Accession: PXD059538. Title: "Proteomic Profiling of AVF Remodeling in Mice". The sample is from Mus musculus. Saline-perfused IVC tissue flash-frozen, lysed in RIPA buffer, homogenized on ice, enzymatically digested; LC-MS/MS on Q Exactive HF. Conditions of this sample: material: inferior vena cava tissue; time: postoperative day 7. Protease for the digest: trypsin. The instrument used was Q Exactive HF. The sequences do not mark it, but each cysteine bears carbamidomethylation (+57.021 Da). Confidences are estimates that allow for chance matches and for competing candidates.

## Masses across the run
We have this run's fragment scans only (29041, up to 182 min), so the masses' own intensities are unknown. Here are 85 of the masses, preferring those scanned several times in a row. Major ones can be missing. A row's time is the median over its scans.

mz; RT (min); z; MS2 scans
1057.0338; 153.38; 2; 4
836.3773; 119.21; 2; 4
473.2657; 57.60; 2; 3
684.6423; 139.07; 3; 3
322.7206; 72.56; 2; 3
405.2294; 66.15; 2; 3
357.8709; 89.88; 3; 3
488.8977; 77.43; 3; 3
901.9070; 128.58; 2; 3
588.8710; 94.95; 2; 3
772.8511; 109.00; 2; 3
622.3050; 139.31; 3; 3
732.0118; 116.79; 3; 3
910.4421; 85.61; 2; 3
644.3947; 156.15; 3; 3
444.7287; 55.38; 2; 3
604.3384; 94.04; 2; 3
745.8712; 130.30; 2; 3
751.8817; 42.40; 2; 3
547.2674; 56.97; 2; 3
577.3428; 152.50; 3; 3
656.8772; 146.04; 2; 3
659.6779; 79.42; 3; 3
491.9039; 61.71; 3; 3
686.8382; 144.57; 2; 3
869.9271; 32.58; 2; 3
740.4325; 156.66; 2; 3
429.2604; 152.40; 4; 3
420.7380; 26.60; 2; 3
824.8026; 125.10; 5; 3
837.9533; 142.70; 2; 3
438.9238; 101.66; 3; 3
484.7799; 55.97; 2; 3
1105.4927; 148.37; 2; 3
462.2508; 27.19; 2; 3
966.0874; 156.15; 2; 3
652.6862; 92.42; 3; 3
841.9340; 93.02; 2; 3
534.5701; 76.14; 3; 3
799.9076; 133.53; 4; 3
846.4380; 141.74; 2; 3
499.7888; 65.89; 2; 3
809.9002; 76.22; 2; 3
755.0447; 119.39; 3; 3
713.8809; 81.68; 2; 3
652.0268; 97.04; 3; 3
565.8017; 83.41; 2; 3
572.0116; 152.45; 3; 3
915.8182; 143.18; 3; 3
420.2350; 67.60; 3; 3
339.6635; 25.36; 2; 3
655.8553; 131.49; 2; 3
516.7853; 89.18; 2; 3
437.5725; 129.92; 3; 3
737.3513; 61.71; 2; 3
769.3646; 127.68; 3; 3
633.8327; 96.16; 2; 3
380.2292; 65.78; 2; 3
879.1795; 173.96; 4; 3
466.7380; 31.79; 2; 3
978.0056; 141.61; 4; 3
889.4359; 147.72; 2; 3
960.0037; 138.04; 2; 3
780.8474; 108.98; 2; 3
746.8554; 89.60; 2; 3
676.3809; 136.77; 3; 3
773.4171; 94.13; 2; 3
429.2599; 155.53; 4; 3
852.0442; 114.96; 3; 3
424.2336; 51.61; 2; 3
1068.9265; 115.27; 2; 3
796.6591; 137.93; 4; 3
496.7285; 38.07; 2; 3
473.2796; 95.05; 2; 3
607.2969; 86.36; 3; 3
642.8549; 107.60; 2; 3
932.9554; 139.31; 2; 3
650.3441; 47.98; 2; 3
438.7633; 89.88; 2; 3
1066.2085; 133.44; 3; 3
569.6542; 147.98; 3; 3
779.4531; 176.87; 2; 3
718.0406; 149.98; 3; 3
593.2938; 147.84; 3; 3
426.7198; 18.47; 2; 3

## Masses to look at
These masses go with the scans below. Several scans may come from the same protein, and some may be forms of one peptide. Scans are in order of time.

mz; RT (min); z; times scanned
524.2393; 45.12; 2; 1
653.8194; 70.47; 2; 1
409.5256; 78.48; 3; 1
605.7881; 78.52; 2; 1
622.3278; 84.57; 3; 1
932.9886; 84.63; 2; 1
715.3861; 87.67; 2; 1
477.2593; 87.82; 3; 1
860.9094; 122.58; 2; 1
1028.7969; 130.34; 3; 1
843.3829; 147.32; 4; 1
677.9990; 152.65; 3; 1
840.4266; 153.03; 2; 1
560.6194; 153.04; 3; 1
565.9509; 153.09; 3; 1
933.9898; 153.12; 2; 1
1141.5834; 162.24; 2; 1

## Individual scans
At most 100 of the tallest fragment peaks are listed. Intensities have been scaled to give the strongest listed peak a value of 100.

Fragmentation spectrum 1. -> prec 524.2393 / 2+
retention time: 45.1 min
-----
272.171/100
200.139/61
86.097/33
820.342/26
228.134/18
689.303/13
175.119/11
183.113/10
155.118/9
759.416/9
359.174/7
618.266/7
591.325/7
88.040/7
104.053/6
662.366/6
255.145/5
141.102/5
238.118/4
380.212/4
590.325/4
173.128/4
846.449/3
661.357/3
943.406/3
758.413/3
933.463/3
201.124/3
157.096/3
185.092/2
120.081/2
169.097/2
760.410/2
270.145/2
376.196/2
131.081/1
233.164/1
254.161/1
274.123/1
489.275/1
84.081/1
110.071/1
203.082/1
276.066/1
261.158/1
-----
Ion assignments: y1 at 175.119, y2 at 272.171, y5 at 618.266, y6 at 689.303, y7 at 820.342, b2 at 228.134, b3 at 359.174, y2-H2O at 254.161, y2-NH3 at 255.145, a2 at 200.139, MAA internal at 274.123, CD internal at 276.066, imm L/I at 86.097, imm D at 88.040, imm M at 104.053
Call: NIMAACDPR - confident, 99%

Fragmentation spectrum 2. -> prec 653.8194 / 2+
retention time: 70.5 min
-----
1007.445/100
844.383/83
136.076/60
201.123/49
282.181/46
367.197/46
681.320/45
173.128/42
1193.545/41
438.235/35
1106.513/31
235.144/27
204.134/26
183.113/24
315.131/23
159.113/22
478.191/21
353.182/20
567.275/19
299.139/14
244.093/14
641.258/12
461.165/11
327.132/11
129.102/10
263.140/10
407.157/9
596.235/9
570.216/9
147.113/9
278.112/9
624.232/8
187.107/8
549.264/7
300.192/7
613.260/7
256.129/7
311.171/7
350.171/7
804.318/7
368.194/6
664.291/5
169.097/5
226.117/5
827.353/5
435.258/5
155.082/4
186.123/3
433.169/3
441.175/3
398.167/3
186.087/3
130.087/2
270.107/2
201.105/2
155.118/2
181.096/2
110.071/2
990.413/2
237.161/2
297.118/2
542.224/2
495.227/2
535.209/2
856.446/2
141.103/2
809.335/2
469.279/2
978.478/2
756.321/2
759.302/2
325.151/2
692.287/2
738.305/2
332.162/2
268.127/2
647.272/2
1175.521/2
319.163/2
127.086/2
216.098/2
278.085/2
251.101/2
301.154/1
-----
Ion assignments: y1 at 147.113, y2 at 204.134, y3 at 367.197, y4 at 438.235, y5 at 567.275, y6 at 681.320, y7 at 844.383, y8 at 1007.445, y9 at 1106.513, y10 at 1193.545, b2 at 201.123, b3 at 300.192, y1-H2O at 129.102, y1-NH3 at 130.087, y2-H2O at 186.123, y2-NH3 at 187.107, y3-NH3 at 350.171, y5-H2O at 549.264, y6-NH3 at 664.291, y6-H2O++ at 332.162, y7-NH3 at 827.353, y8-NH3 at 990.413, y8-H2O++ at 495.227, b2-H2O at 183.113, b3-H2O at 282.181, a2 at 173.128, NE-CO internal at 216.098, VY-CO internal at 235.144, NE internal at 244.093, VY internal at 263.140, YN internal at 278.112, NEA-H2O internal at 297.118, YY-CO internal at 299.139, NEA internal at 315.131, YY internal at 327.132, YNE internal at 407.157, YYN internal at 441.175, YNEA internal at 478.191, YYNE internal at 570.216, imm Y at 136.076
Call: ISVYYNEAYGK - confident, 99%

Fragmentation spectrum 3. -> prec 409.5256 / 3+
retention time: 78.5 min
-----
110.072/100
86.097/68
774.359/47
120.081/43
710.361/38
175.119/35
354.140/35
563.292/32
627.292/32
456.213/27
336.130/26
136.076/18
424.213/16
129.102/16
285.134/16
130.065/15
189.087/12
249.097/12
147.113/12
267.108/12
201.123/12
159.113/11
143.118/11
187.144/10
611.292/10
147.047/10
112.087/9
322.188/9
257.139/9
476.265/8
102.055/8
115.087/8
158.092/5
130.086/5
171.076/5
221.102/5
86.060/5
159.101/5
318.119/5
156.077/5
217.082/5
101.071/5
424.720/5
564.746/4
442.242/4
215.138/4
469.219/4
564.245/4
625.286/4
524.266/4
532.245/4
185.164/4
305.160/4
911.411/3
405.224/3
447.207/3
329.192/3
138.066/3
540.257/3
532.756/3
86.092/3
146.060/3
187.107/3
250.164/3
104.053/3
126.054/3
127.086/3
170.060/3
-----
Ion assignments: y1 at 175.119, y2 at 322.188, y3 at 469.219, y4 at 540.257, y5 at 627.292, y6 at 774.359, y7 at 911.411, y7++ at 456.213, y9++ at 564.245, b2 at 187.107, y1-NH3 at 158.092, y2-NH3 at 305.160, y3-CH4SO at 405.224, y5-CH4SO at 563.292, y6-CH4SO at 710.361, y7-CH4SO++ at 424.213, y7-H2O++ at 447.207, a2 at 159.113, SEH-H2O internal at 336.130, SEH internal at 354.140, imm E at 102.055, imm M at 104.053, imm H at 110.072, imm R-NH3 at 112.087, imm F at 120.081, y9++ isotope at 564.746
Call: VSEHFSAM(ox)FR - confident, 99%

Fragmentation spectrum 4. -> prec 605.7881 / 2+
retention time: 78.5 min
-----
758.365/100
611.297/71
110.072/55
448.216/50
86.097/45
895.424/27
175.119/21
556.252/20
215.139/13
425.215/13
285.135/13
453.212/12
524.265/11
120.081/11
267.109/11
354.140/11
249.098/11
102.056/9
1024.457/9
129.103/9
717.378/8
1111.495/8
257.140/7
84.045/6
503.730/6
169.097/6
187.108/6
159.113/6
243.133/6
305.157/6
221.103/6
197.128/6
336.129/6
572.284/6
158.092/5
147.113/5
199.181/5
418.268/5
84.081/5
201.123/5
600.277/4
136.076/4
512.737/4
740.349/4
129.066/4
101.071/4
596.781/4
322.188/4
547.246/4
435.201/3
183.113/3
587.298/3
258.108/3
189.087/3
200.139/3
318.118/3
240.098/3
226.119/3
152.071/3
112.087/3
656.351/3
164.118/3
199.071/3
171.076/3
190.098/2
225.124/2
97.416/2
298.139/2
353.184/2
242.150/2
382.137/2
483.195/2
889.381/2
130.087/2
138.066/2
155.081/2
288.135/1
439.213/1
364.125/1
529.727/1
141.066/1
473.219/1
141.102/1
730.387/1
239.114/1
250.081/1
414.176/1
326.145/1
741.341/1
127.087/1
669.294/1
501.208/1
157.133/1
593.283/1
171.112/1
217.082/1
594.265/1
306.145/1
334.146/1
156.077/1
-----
Compared with scan 3, the neutral mass is about 15.99 Da lighter. Recurring here: that scan's b2, y1 and y2. Shifted by that mass, divided by the ion's charge: scan 3's y4 to 524.265, y5 to 611.297, y6 to 758.365, y7 to 895.424, y7++ to 448.216.
Ion assignments: y1 at 175.119, y2 at 322.188, y4 at 524.265, y5 at 611.297, y6 at 758.365, y7 at 895.424, y7++ at 448.216, y8 at 1024.457, y8++ at 512.737, y9 at 1111.495, y9++ at 556.252, b2 at 187.108, b4 at 453.212, b5 at 600.277, b8 at 889.381, y1-NH3 at 158.092, y2-NH3 at 305.157, y5-H2O at 593.283, y5-NH3 at 594.265, y6-NH3 at 741.341, y7-H2O++ at 439.213, y8-H2O++ at 503.730, y9-H2O++ at 547.246, b2-H2O at 169.097, b3-H2O at 298.139, b4-H2O at 435.201, b6-H2O at 669.294, a2 at 159.113, a4 at 425.215, a5 at 572.284, prec-H2O++ at 596.781, SE-CO internal at 189.087, SE-H2O internal at 199.071, SE internal at 217.082, EH-CO internal at 239.114, EH-H2O internal at 249.098, HF-CO internal at 257.140, EH internal at 267.109, HF internal at 285.135, FSA-H2O internal at 288.135, FSA internal at 306.145, SEH-H2O internal at 336.129, SEH internal at 354.140, EHF internal at 414.176, SEHF internal at 501.208, imm E-H2O at 84.045, imm E at 102.056, imm H at 110.072, imm R-NH3 at 112.087, imm F at 120.081
Call: VSEHFSAMFR - confident, 99%

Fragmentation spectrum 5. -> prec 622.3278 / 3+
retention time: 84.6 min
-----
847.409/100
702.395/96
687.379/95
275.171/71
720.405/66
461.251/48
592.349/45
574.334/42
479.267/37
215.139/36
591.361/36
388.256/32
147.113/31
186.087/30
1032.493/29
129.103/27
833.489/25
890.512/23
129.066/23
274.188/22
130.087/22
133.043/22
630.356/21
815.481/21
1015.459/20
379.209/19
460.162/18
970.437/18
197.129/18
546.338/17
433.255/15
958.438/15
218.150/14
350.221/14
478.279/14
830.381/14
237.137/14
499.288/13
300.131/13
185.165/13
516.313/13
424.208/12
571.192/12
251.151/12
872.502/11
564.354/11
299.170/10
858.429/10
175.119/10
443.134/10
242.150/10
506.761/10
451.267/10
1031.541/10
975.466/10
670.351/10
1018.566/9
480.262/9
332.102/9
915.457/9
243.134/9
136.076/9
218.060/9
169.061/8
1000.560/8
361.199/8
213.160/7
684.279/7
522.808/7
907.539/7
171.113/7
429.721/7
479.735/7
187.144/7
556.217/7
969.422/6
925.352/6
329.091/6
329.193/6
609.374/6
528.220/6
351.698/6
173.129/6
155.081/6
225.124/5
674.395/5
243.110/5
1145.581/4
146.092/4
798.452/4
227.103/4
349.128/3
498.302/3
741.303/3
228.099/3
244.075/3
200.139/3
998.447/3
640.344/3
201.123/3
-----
Ion assignments: y1 at 147.113, y2 at 218.150, y3 at 275.171, y4 at 388.256, y5 at 516.313, y6 at 630.356, y7 at 687.379, y8 at 847.409, y8++ at 424.208, y9 at 975.466, y10 at 1032.493, y11 at 1145.581, b2 at 243.134, b4 at 479.267, b5 at 592.349, b6 at 720.405, b7 at 833.489, b8 at 890.512, b9 at 1018.566, y1-H2O at 129.103, y1-NH3 at 130.087, y2-H2O at 200.139, y2-NH3 at 201.123, y5-NH3 at 499.288, y7-NH3 at 670.351, y8-NH3 at 830.381, y9-NH3 at 958.438, y10-NH3 at 1015.459, b2-H2O at 225.124, b4-H2O at 461.251, b5-H2O at 574.334, b6-H2O at 702.395, b6-H2O++ at 351.698, b7-H2O at 815.481, b8-H2O at 872.502, b9-H2O at 1000.560, a2 at 215.139, a4 at 451.267, a5 at 564.354, GA internal at 129.066, IG internal at 171.113, IV-CO internal at 185.165, GQ internal at 186.087, IV internal at 213.160, CG internal at 218.060, VH internal at 237.137, IQ internal at 242.150, NQ internal at 243.110, HI internal at 251.151, QIG internal at 299.170, GNQ internal at 300.131, CGN internal at 332.102, IVH internal at 350.221, HIQ internal at 379.209, QCGN internal at 460.162, VHIQ internal at 478.279, imm C(cam) at 133.043
Call: EIVHIQIGQCGNQIGAK - confident, 99%

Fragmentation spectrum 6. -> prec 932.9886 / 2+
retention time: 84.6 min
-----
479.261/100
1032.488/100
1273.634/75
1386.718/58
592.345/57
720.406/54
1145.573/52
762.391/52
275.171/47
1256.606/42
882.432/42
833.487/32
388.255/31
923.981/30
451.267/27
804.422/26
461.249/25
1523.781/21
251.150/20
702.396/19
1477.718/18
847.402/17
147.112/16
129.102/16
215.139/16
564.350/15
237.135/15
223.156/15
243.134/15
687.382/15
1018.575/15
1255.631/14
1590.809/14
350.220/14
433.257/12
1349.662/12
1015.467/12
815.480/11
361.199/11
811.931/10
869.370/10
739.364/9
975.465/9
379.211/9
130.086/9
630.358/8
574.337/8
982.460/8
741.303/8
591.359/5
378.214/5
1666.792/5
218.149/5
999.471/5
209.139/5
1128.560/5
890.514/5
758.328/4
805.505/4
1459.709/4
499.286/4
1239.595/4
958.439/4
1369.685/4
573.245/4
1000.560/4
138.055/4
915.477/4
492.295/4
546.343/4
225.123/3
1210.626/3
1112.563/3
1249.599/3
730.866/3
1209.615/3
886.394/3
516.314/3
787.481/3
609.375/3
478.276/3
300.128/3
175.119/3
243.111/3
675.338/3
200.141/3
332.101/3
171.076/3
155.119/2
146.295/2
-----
The same neutral mass as scan 5, at another charge and at about the same time. The peaks in common include scan 5's y4, y5, y6, y7, y8, y9, y10 and y11.
Ion assignments: y1 at 147.112, y2 at 218.149, y3 at 275.171, y4 at 388.255, y5 at 516.314, y6 at 630.358, y7 at 687.382, y8 at 847.402, y9 at 975.465, y10 at 1032.488, y11 at 1145.573, y12 at 1273.634, y13 at 1386.718, y14 at 1523.781, y14++ at 762.391, y15++ at 811.931, b2 at 243.134, b4 at 479.261, b5 at 592.345, b6 at 720.406, b7 at 833.487, b8 at 890.514, b9 at 1018.575, b12 at 1349.662, b12++ at 675.338, b13 at 1477.718, b13++ at 739.364, b14 at 1590.809, y1-H2O at 129.102, y1-NH3 at 130.086, y2-H2O at 200.141, y5-NH3 at 499.286, y9-NH3 at 958.439, y10-NH3 at 1015.467, y11-NH3 at 1128.560, y12-NH3 at 1256.606, y13-NH3 at 1369.685, b2-H2O at 225.123, b4-H2O at 461.249, b5-H2O at 574.337, b6-H2O at 702.396, b7-H2O at 815.480, b9-H2O at 1000.560, b13-H2O at 1459.709, a2 at 215.139, a4 at 451.267, a5 at 564.350, prec-H2O++ at 923.981, VH-CO internal at 209.139, HI-CO internal at 223.156, VH internal at 237.135, HI internal at 251.150, GNQ internal at 300.128, CGN internal at 332.101, IVH internal at 350.220, HIQ internal at 379.211, VHIQ internal at 478.276, HIQI internal at 492.295
Call: EIVHIQIGQCGNQIGAK - confident, 99%

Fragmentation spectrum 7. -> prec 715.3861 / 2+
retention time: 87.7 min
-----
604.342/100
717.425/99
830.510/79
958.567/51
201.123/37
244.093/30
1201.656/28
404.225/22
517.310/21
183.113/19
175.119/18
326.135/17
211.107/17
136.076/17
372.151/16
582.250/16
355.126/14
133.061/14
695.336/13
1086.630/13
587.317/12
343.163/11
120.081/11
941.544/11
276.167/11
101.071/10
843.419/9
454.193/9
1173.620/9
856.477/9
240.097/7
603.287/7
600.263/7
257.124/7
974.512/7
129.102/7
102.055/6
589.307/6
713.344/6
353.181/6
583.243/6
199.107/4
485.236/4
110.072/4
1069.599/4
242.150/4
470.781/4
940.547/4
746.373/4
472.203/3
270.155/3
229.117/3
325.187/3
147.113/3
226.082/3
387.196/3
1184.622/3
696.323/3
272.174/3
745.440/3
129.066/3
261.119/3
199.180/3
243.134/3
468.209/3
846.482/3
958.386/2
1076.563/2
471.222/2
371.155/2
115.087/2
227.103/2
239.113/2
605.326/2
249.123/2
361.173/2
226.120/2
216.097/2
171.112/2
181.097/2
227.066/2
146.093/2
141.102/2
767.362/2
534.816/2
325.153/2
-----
Ion assignments: y1 at 175.119, y2 at 276.167, y3 at 404.225, y4 at 517.310, y5 at 604.342, y6 at 717.425, y7 at 830.510, y8 at 958.567, y9 at 1086.630, y10 at 1201.656, b2 at 229.117, b4 at 472.203, b5 at 600.263, b6 at 713.344, y3-NH3 at 387.196, y5-NH3 at 587.317, y8-NH3 at 941.544, y8-H2O++ at 470.781, y9-NH3 at 1069.599, y9-H2O++ at 534.816, y10-NH3 at 1184.622, b2-H2O at 211.107, b3-H2O at 326.135, b4-H2O at 454.193, b5-H2O at 582.250, b6-H2O at 695.336, b6-NH3 at 696.323, a1 at 102.055, a2 at 201.123, DQ-CO internal at 216.097, QL internal at 242.150, DQ internal at 244.093, QQ internal at 257.124, VDQ internal at 343.163, DQQ internal at 372.151, VDQQ internal at 471.222, DQQL internal at 485.236, imm Q at 101.071
Call: EVDQQLLSIQTR - confident, 99%

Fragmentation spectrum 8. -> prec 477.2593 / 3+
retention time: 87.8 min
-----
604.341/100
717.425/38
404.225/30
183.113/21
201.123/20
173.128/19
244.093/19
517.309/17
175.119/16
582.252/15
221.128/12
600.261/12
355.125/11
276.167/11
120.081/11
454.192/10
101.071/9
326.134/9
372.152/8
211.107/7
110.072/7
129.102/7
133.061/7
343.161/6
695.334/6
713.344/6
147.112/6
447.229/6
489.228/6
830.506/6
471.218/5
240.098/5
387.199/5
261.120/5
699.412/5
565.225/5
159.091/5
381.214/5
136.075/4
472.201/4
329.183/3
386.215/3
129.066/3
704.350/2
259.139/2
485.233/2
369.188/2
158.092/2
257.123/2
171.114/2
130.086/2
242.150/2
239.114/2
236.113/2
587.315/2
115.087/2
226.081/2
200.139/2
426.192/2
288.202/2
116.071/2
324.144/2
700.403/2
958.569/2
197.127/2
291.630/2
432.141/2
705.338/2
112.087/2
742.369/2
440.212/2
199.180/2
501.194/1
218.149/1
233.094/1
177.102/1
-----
Same neutral mass as scan 7, in a different charge state and at about the same time. Shared peaks include scan 7's y1, y2, y3, y4, y5, y6, y7 and y8.
Ion assignments: y1 at 175.119, y2 at 276.167, y3 at 404.225, y4 at 517.309, y5 at 604.341, y6 at 717.425, y7 at 830.506, y8 at 958.569, b4 at 472.201, b5 at 600.261, b6 at 713.344, y1-NH3 at 158.092, y2-NH3 at 259.139, y3-H2O at 386.215, y3-NH3 at 387.199, y5-NH3 at 587.315, y6-H2O at 699.412, y6-NH3 at 700.403, b2-H2O at 211.107, b3-H2O at 326.134, b4-H2O at 454.192, b5-H2O at 582.252, b6-H2O at 695.334, a2 at 201.123, QL internal at 242.150, DQ internal at 244.093, QQ internal at 257.123, SIQ internal at 329.183, VDQ internal at 343.161, DQQ internal at 372.152, VDQQ internal at 471.218, DQQL internal at 485.233, imm Q at 101.071, imm R-NH3 at 112.087
Call: EVDQQLLSIQTR - confident, 99%

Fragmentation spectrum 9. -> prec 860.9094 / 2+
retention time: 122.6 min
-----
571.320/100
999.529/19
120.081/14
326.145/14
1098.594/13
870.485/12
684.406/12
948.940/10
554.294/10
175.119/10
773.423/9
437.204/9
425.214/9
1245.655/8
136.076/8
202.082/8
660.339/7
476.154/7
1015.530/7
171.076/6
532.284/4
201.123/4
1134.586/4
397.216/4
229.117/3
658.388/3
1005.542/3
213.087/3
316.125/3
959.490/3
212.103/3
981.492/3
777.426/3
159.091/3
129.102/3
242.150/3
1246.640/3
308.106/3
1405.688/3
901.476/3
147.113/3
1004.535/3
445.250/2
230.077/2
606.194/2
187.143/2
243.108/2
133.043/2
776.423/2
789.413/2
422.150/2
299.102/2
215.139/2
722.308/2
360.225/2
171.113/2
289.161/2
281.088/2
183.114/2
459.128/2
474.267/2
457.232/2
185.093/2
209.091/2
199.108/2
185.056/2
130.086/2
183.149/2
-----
Ion assignments: y1 at 147.113, y3 at 360.225, y4 at 474.267, y5 at 571.320, y6 at 684.406, y7 at 870.485, y8 at 999.529, y9 at 1098.594, y10 at 1245.655, y11 at 1405.688, b2 at 202.082, b3 at 316.125, b4 at 476.154, y1-H2O at 129.102, y1-NH3 at 130.086, y5-NH3 at 554.294, b2-NH3 at 185.056, b3-NH3 at 299.102, b4-NH3 at 459.128, b5-NH3 at 606.194, VE-CO internal at 201.123, PN internal at 212.103, VE internal at 229.117, CF internal at 308.106, PNN internal at 326.145, NCF internal at 422.150, PNNV internal at 425.214, imm F at 120.081, imm C(cam) at 133.043, imm W at 159.091
Call: NSNCFVEWIPNNVK - confident, 99%

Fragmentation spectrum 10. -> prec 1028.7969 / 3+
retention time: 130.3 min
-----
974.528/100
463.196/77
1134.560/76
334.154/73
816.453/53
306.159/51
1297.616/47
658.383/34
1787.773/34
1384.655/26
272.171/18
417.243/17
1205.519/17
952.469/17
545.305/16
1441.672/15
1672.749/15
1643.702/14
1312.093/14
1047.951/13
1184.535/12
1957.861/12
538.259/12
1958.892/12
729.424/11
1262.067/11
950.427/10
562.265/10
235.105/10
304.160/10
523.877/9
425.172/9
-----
Ion assignments: y2 at 304.160, y3 at 417.243, y4 at 545.305, y5 at 658.383, y6 at 729.424, y7 at 816.453, y9 at 974.528, y10 at 1134.560, y12 at 1384.655, y13 at 1441.672, y15 at 1672.749, y18 at 1957.861, y19++ at 1047.951, y22++ at 1205.519, y23++ at 1262.067, b2 at 334.154, b3 at 463.196, b4 at 562.265, b10 at 1184.535, b11 at 1297.616, b14 at 1643.702, b16 at 1787.773, a2 at 306.159
Call: FWEVIGEEHGIDCAGSYCGTSALQLER - confident, 99%

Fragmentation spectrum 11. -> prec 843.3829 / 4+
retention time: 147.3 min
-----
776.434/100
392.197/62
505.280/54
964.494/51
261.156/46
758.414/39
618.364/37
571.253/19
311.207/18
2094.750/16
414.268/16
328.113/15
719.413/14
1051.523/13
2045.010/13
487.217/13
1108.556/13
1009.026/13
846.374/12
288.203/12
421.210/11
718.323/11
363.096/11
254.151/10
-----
Ion assignments: y2 at 261.156, y3 at 392.197, y4 at 505.280, y5 at 618.364, y6 at 719.413, y7 at 776.434, y9 at 964.494, y10 at 1051.523, y11 at 1108.556, b3-H2O at 328.113, SCD internal at 363.096
Call: ESESCDCLQGFQIVHSLGGGTGSGMGTLLMNK - fairly confident, 90%

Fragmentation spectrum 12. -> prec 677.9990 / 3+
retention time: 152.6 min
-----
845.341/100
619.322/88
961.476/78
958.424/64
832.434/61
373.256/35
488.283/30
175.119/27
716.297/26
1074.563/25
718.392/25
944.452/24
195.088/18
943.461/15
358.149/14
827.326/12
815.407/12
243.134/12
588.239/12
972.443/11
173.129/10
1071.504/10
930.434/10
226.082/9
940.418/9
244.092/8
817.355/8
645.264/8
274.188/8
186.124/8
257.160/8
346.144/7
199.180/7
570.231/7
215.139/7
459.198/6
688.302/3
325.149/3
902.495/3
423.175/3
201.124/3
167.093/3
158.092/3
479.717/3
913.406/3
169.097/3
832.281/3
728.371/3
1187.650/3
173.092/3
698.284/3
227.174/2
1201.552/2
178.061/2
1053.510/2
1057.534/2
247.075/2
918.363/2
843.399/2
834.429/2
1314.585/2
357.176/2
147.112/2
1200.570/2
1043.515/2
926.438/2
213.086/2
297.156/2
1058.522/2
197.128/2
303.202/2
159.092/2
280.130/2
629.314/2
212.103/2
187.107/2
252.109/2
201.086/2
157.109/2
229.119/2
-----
Ion assignments: y1 at 175.119, y2 at 274.188, y3 at 373.256, y4 at 488.283, y5 at 619.322, y6 at 718.392, y7 at 832.434, y8 at 961.476, y9 at 1074.563, y10 at 1187.650, b2 at 195.088, b3 at 358.149, b4 at 459.198, b5 at 588.239, b6 at 645.264, b7 at 716.297, b8 at 845.341, b8++ at 423.175, b9 at 958.424, b9++ at 479.717, b10 at 1071.504, b12 at 1314.585, y1-H2O at 157.109, y1-NH3 at 158.092, y2-NH3 at 257.160, y7-NH3 at 815.407, y8-H2O at 943.461, y8-NH3 at 944.452, y9-NH3 at 1057.534, b5-H2O at 570.231, b7-H2O at 698.284, b8-H2O at 827.326, b9-H2O at 940.418, b10-H2O at 1053.510, a2 at 167.093, a7 at 688.302, a9 at 930.434, a10 at 1043.515, AE-CO internal at 173.092, LI-CO internal at 199.180, AE internal at 201.086, EL-CO internal at 215.139, EN-H2O internal at 226.082, LI internal at 227.174, EL internal at 243.134, EN internal at 244.092, MD internal at 247.075, VMD internal at 346.144, IEN internal at 357.176
Call: GHYTEGAELIENVMDVVR - confident, 99%

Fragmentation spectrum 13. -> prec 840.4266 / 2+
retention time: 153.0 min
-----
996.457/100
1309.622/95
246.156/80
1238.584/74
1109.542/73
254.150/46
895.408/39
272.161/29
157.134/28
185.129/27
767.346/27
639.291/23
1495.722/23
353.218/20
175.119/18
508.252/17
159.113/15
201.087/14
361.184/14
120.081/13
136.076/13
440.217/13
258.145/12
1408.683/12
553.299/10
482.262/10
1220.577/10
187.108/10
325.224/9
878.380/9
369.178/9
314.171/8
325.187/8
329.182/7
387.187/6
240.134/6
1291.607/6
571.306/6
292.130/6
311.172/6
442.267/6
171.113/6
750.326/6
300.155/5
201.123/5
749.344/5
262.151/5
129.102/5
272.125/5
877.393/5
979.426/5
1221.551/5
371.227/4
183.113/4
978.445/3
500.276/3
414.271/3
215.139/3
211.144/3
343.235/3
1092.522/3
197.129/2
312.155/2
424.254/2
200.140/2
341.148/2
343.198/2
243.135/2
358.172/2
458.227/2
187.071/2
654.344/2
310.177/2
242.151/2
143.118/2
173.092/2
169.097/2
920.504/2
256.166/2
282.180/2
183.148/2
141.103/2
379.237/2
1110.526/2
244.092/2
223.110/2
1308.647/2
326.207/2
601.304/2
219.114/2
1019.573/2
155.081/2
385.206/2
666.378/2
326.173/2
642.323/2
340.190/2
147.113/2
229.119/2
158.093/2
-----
Ion assignments: y1 at 175.119, y2 at 246.156, y3 at 361.184, y4 at 508.252, y5 at 639.291, y6 at 767.346, y7 at 895.408, y8 at 996.457, y9 at 1109.542, y10 at 1238.584, y11 at 1309.622, y12 at 1408.683, y13 at 1495.722, b2 at 185.129, b3 at 272.161, b4 at 371.227, b5 at 442.267, b6 at 571.306, y1-NH3 at 158.093, y6-H2O at 749.344, y6-NH3 at 750.326, y7-H2O at 877.393, y7-NH3 at 878.380, y8-H2O at 978.445, y8-NH3 at 979.426, y9-NH3 at 1092.522, y10-H2O at 1220.577, y10-NH3 at 1221.551, y11-H2O at 1291.607, b3-H2O at 254.150, b4-H2O at 353.218, b5-H2O at 424.254, b6-H2O at 553.299, b7-H2O at 666.378, a2 at 157.134, a4 at 343.235, a5 at 414.271, VA-CO internal at 143.118, SV-CO internal at 159.113, SV-H2O internal at 169.097, VA internal at 171.113, AE-CO internal at 173.092, LS-H2O internal at 183.113, DA internal at 187.071, SV internal at 187.108, LT-H2O internal at 197.129, AE internal at 201.087, LS internal at 201.123, LT internal at 215.139, SVA-H2O internal at 240.134, EL internal at 243.135, SVA internal at 258.145, VAE internal at 300.155, AEL internal at 314.171, LTQ-H2O internal at 325.187, LTQ internal at 343.198, TQQ internal at 358.172, SVAE internal at 387.187, imm F at 120.081
Call: ALSVAELTQQMFDAR - confident, 99%

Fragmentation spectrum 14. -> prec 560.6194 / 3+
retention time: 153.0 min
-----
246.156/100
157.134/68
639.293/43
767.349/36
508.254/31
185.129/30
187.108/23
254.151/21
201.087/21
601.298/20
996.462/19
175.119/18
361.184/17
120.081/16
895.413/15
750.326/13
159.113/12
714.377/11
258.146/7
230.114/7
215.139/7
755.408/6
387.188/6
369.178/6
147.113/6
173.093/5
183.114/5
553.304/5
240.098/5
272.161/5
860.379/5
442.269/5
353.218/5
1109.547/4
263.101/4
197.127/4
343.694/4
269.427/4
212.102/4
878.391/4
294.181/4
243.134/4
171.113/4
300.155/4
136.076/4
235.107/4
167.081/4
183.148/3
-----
The same neutral mass as scan 13, in a different charge state and at about the same time. The peaks in common include scan 13's y2, y3, y4, y5, y6, y7, y8 and y9.
Ion assignments: y1 at 175.119, y2 at 246.156, y3 at 361.184, y4 at 508.254, y5 at 639.293, y6 at 767.349, y7 at 895.413, y8 at 996.462, y9 at 1109.547, b2 at 185.129, b3 at 272.161, b5 at 442.269, y6-NH3 at 750.326, y7-NH3 at 878.391, b3-H2O at 254.151, b4-H2O at 353.218, b6-H2O at 553.304, a2 at 157.134, SV-CO internal at 159.113, VA internal at 171.113, AE-CO internal at 173.093, SV internal at 187.108, LT-H2O internal at 197.127, AE internal at 201.087, TQ-H2O internal at 212.102, LT internal at 215.139, TQ internal at 230.114, FD-CO internal at 235.107, EL internal at 243.134, SVA internal at 258.146, FD internal at 263.101, VAE internal at 300.155, SVAE internal at 387.188, imm F at 120.081
Call: ALSVAELTQQMFDAR - confident, 99%

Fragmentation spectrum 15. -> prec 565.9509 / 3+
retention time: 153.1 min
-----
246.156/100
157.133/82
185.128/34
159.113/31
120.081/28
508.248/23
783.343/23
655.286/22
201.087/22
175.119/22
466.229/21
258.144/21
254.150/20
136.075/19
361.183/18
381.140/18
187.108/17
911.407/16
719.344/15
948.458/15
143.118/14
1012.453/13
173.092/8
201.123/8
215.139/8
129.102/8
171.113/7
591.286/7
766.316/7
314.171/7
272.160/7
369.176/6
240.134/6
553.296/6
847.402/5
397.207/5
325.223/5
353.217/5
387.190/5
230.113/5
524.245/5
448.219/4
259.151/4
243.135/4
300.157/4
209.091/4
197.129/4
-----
Against scan 13, this peptide measures about 15.99 Da heavier. The peaks in common include that scan's b2, b3, y1, y2, y3 and y4. Shifted by that mass: that scan's y5 to 655.286, y6 to 783.343, y7 to 911.407, y8 to 1012.453.
Ion assignments: y1 at 175.119, y2 at 246.156, y3 at 361.183, y4 at 508.248, y5 at 655.286, y6 at 783.343, y7 at 911.407, y8 at 1012.453, b2 at 185.128, b3 at 272.160, y5-CH4SO at 591.286, y6-CH4SO at 719.344, y6-NH3 at 766.316, y7-CH4SO at 847.402, y8-CH4SO at 948.458, b3-H2O at 254.150, b4-H2O at 353.217, b6-H2O at 553.296, a2 at 157.133, VA-CO internal at 143.118, SV-CO internal at 159.113, VA internal at 171.113, AE-CO internal at 173.092, SV internal at 187.108, LT-H2O internal at 197.129, AE internal at 201.087, LS internal at 201.123, LT internal at 215.139, TQ internal at 230.113, SVA-H2O internal at 240.134, EL internal at 243.135, SVA internal at 258.144, VAE internal at 300.157, AEL internal at 314.171, SVAE internal at 387.190, imm F at 120.081
Call: ALSVAELTQQM(ox)FDAR - confident, 99%

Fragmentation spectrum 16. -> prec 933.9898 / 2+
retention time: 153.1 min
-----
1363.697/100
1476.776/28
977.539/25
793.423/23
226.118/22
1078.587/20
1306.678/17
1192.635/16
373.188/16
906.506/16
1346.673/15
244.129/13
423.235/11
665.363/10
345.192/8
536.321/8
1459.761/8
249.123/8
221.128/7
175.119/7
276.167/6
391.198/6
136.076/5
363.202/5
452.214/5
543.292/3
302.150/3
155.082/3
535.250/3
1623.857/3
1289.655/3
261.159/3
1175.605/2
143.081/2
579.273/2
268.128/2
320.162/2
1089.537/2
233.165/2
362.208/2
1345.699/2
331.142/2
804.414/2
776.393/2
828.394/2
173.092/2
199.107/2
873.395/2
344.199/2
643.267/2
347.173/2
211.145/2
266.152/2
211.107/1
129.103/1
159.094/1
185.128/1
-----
Ion assignments: y1 at 175.119, y2 at 276.167, y3 at 423.235, y4 at 536.321, y5 at 665.363, y6 at 793.423, y7 at 906.506, y8 at 977.539, y9 at 1078.587, y10 at 1192.635, y11 at 1306.678, y12 at 1363.697, y13 at 1476.776, y14 at 1623.857, b2 at 143.081, b3 at 244.129, b4 at 391.198, y6-NH3 at 776.393, y10-NH3 at 1175.605, y11-NH3 at 1289.655, y12-H2O at 1345.699, y12-NH3 at 1346.673, y13-NH3 at 1459.761, b3-H2O at 226.118, b4-H2O at 373.188, b6-H2O at 543.292, a4 at 363.202, AT-H2O internal at 155.082, AT internal at 173.092, AI internal at 185.128, TF-CO internal at 221.128, FL-CO internal at 233.165, TF internal at 249.123, FL internal at 261.159, ATF-H2O internal at 302.150, ATF internal at 320.162, TFL-H2O internal at 344.199, TFL internal at 362.208
Call: AATFLGNNTAIQELFTR - confident, 99%

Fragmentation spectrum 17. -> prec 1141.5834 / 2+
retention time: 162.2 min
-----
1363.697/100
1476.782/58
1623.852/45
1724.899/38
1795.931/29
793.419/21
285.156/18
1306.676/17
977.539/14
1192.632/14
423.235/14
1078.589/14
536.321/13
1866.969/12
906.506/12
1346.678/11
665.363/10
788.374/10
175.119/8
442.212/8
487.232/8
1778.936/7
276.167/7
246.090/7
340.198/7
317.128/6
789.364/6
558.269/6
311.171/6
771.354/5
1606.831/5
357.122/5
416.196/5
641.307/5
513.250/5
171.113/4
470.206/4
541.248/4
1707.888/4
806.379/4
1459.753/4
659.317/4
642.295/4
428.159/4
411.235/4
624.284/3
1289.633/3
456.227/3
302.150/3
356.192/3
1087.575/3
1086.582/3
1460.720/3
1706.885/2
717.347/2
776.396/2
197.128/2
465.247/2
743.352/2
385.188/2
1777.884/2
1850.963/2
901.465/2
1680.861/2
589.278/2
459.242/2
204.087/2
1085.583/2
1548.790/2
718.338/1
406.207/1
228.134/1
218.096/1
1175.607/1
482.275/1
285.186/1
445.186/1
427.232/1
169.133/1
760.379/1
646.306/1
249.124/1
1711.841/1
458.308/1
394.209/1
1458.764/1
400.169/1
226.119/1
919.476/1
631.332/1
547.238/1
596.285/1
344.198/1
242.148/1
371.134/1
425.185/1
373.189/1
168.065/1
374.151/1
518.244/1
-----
Against scan 16, this peptide measures about 415.19 Da heavier. Shared peaks include scan 16's y7, y8, y9, y10, y11, y12, y13 and y14. Moved by the same mass: that scan's b2 to 558.269 (b6 here), b3 to 659.317 (b7 here), b4 to 806.379 (b8 here).
Ion assignments: y1 at 175.119, y2 at 276.167, y3 at 423.235, y4 at 536.321, y5 at 665.363, y6 at 793.419, y7 at 906.506, y8 at 977.539, y9 at 1078.589, y10 at 1192.632, y11 at 1306.676, y12 at 1363.697, y13 at 1476.782, y14 at 1623.852, y15 at 1724.899, y16 at 1795.931, y17 at 1866.969, b2 at 171.113, b3 at 285.156, b4 at 416.196, b5 at 487.232, b6 at 558.269, b7 at 659.317, b8 at 806.379, b9 at 919.476, y3-NH3 at 406.207, y6-NH3 at 776.396, y10-NH3 at 1175.607, y12-NH3 at 1346.678, y13-H2O at 1458.764, y13-NH3 at 1459.753, y14-NH3 at 1606.831, y15-H2O at 1706.885, b5-NH3 at 470.206, b6-NH3 at 541.248, b7-H2O at 641.307, b7-NH3 at 642.295, b8-H2O at 788.374, b8-NH3 at 789.364, b9-H2O at 901.465, NM-CO internal at 218.096, LN internal at 228.134, IQ internal at 242.148, NM internal at 246.090, TF internal at 249.124, NMA internal at 317.128, y15-H2O isotope at 1707.888
Call: GLNMAATFLGNNTAIQELFTR - confident, 99%

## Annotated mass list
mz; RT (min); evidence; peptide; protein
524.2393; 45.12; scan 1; NIMAACDPR; Tubb1
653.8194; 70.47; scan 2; ISVYYNEAYGK; Tubb1
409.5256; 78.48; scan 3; VSEHFSAM(ox)FR; Tubb1
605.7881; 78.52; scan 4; VSEHFSAMFR; Tubb1
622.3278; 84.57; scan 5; EIVHIQIGQCGNQIGAK; Tubb1
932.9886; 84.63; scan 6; EIVHIQIGQCGNQIGAK; Tubb1
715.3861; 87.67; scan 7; EVDQQLLSIQTR; Tubb1
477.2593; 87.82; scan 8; EVDQQLLSIQTR; Tubb1
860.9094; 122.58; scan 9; NSNCFVEWIPNNVK; Tubb1
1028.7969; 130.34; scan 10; FWEVIGEEHGIDCAGSYCGTSALQLER; Tubb1
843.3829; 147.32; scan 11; ESESCDCLQGFQIVHSLGGGTGSGMGTLLMNK; Tubb1
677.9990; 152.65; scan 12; GHYTEGAELIENVMDVVR; Tubb1
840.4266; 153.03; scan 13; ALSVAELTQQMFDAR; Tubb1
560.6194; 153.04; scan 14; ALSVAELTQQMFDAR; Tubb1
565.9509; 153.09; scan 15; ALSVAELTQQM(ox)FDAR; Tubb1
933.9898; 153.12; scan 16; AATFLGNNTAIQELFTR; Tubb1
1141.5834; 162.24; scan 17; GLNMAATFLGNNTAIQELFTR; Tubb1

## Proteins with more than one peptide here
- Scans 1, 2, 3, 4, 5, 6, 7, 8, 9, 10, 11, 12, 13, 14, 15, 16 and 17: 12 peptides of Tubulin beta-1 chain (Tubb1, A2AQ07). These scans cover residues 3-57, 104-121, 123-154, 283-306, 325-350 and 360-390 of its 451 residues.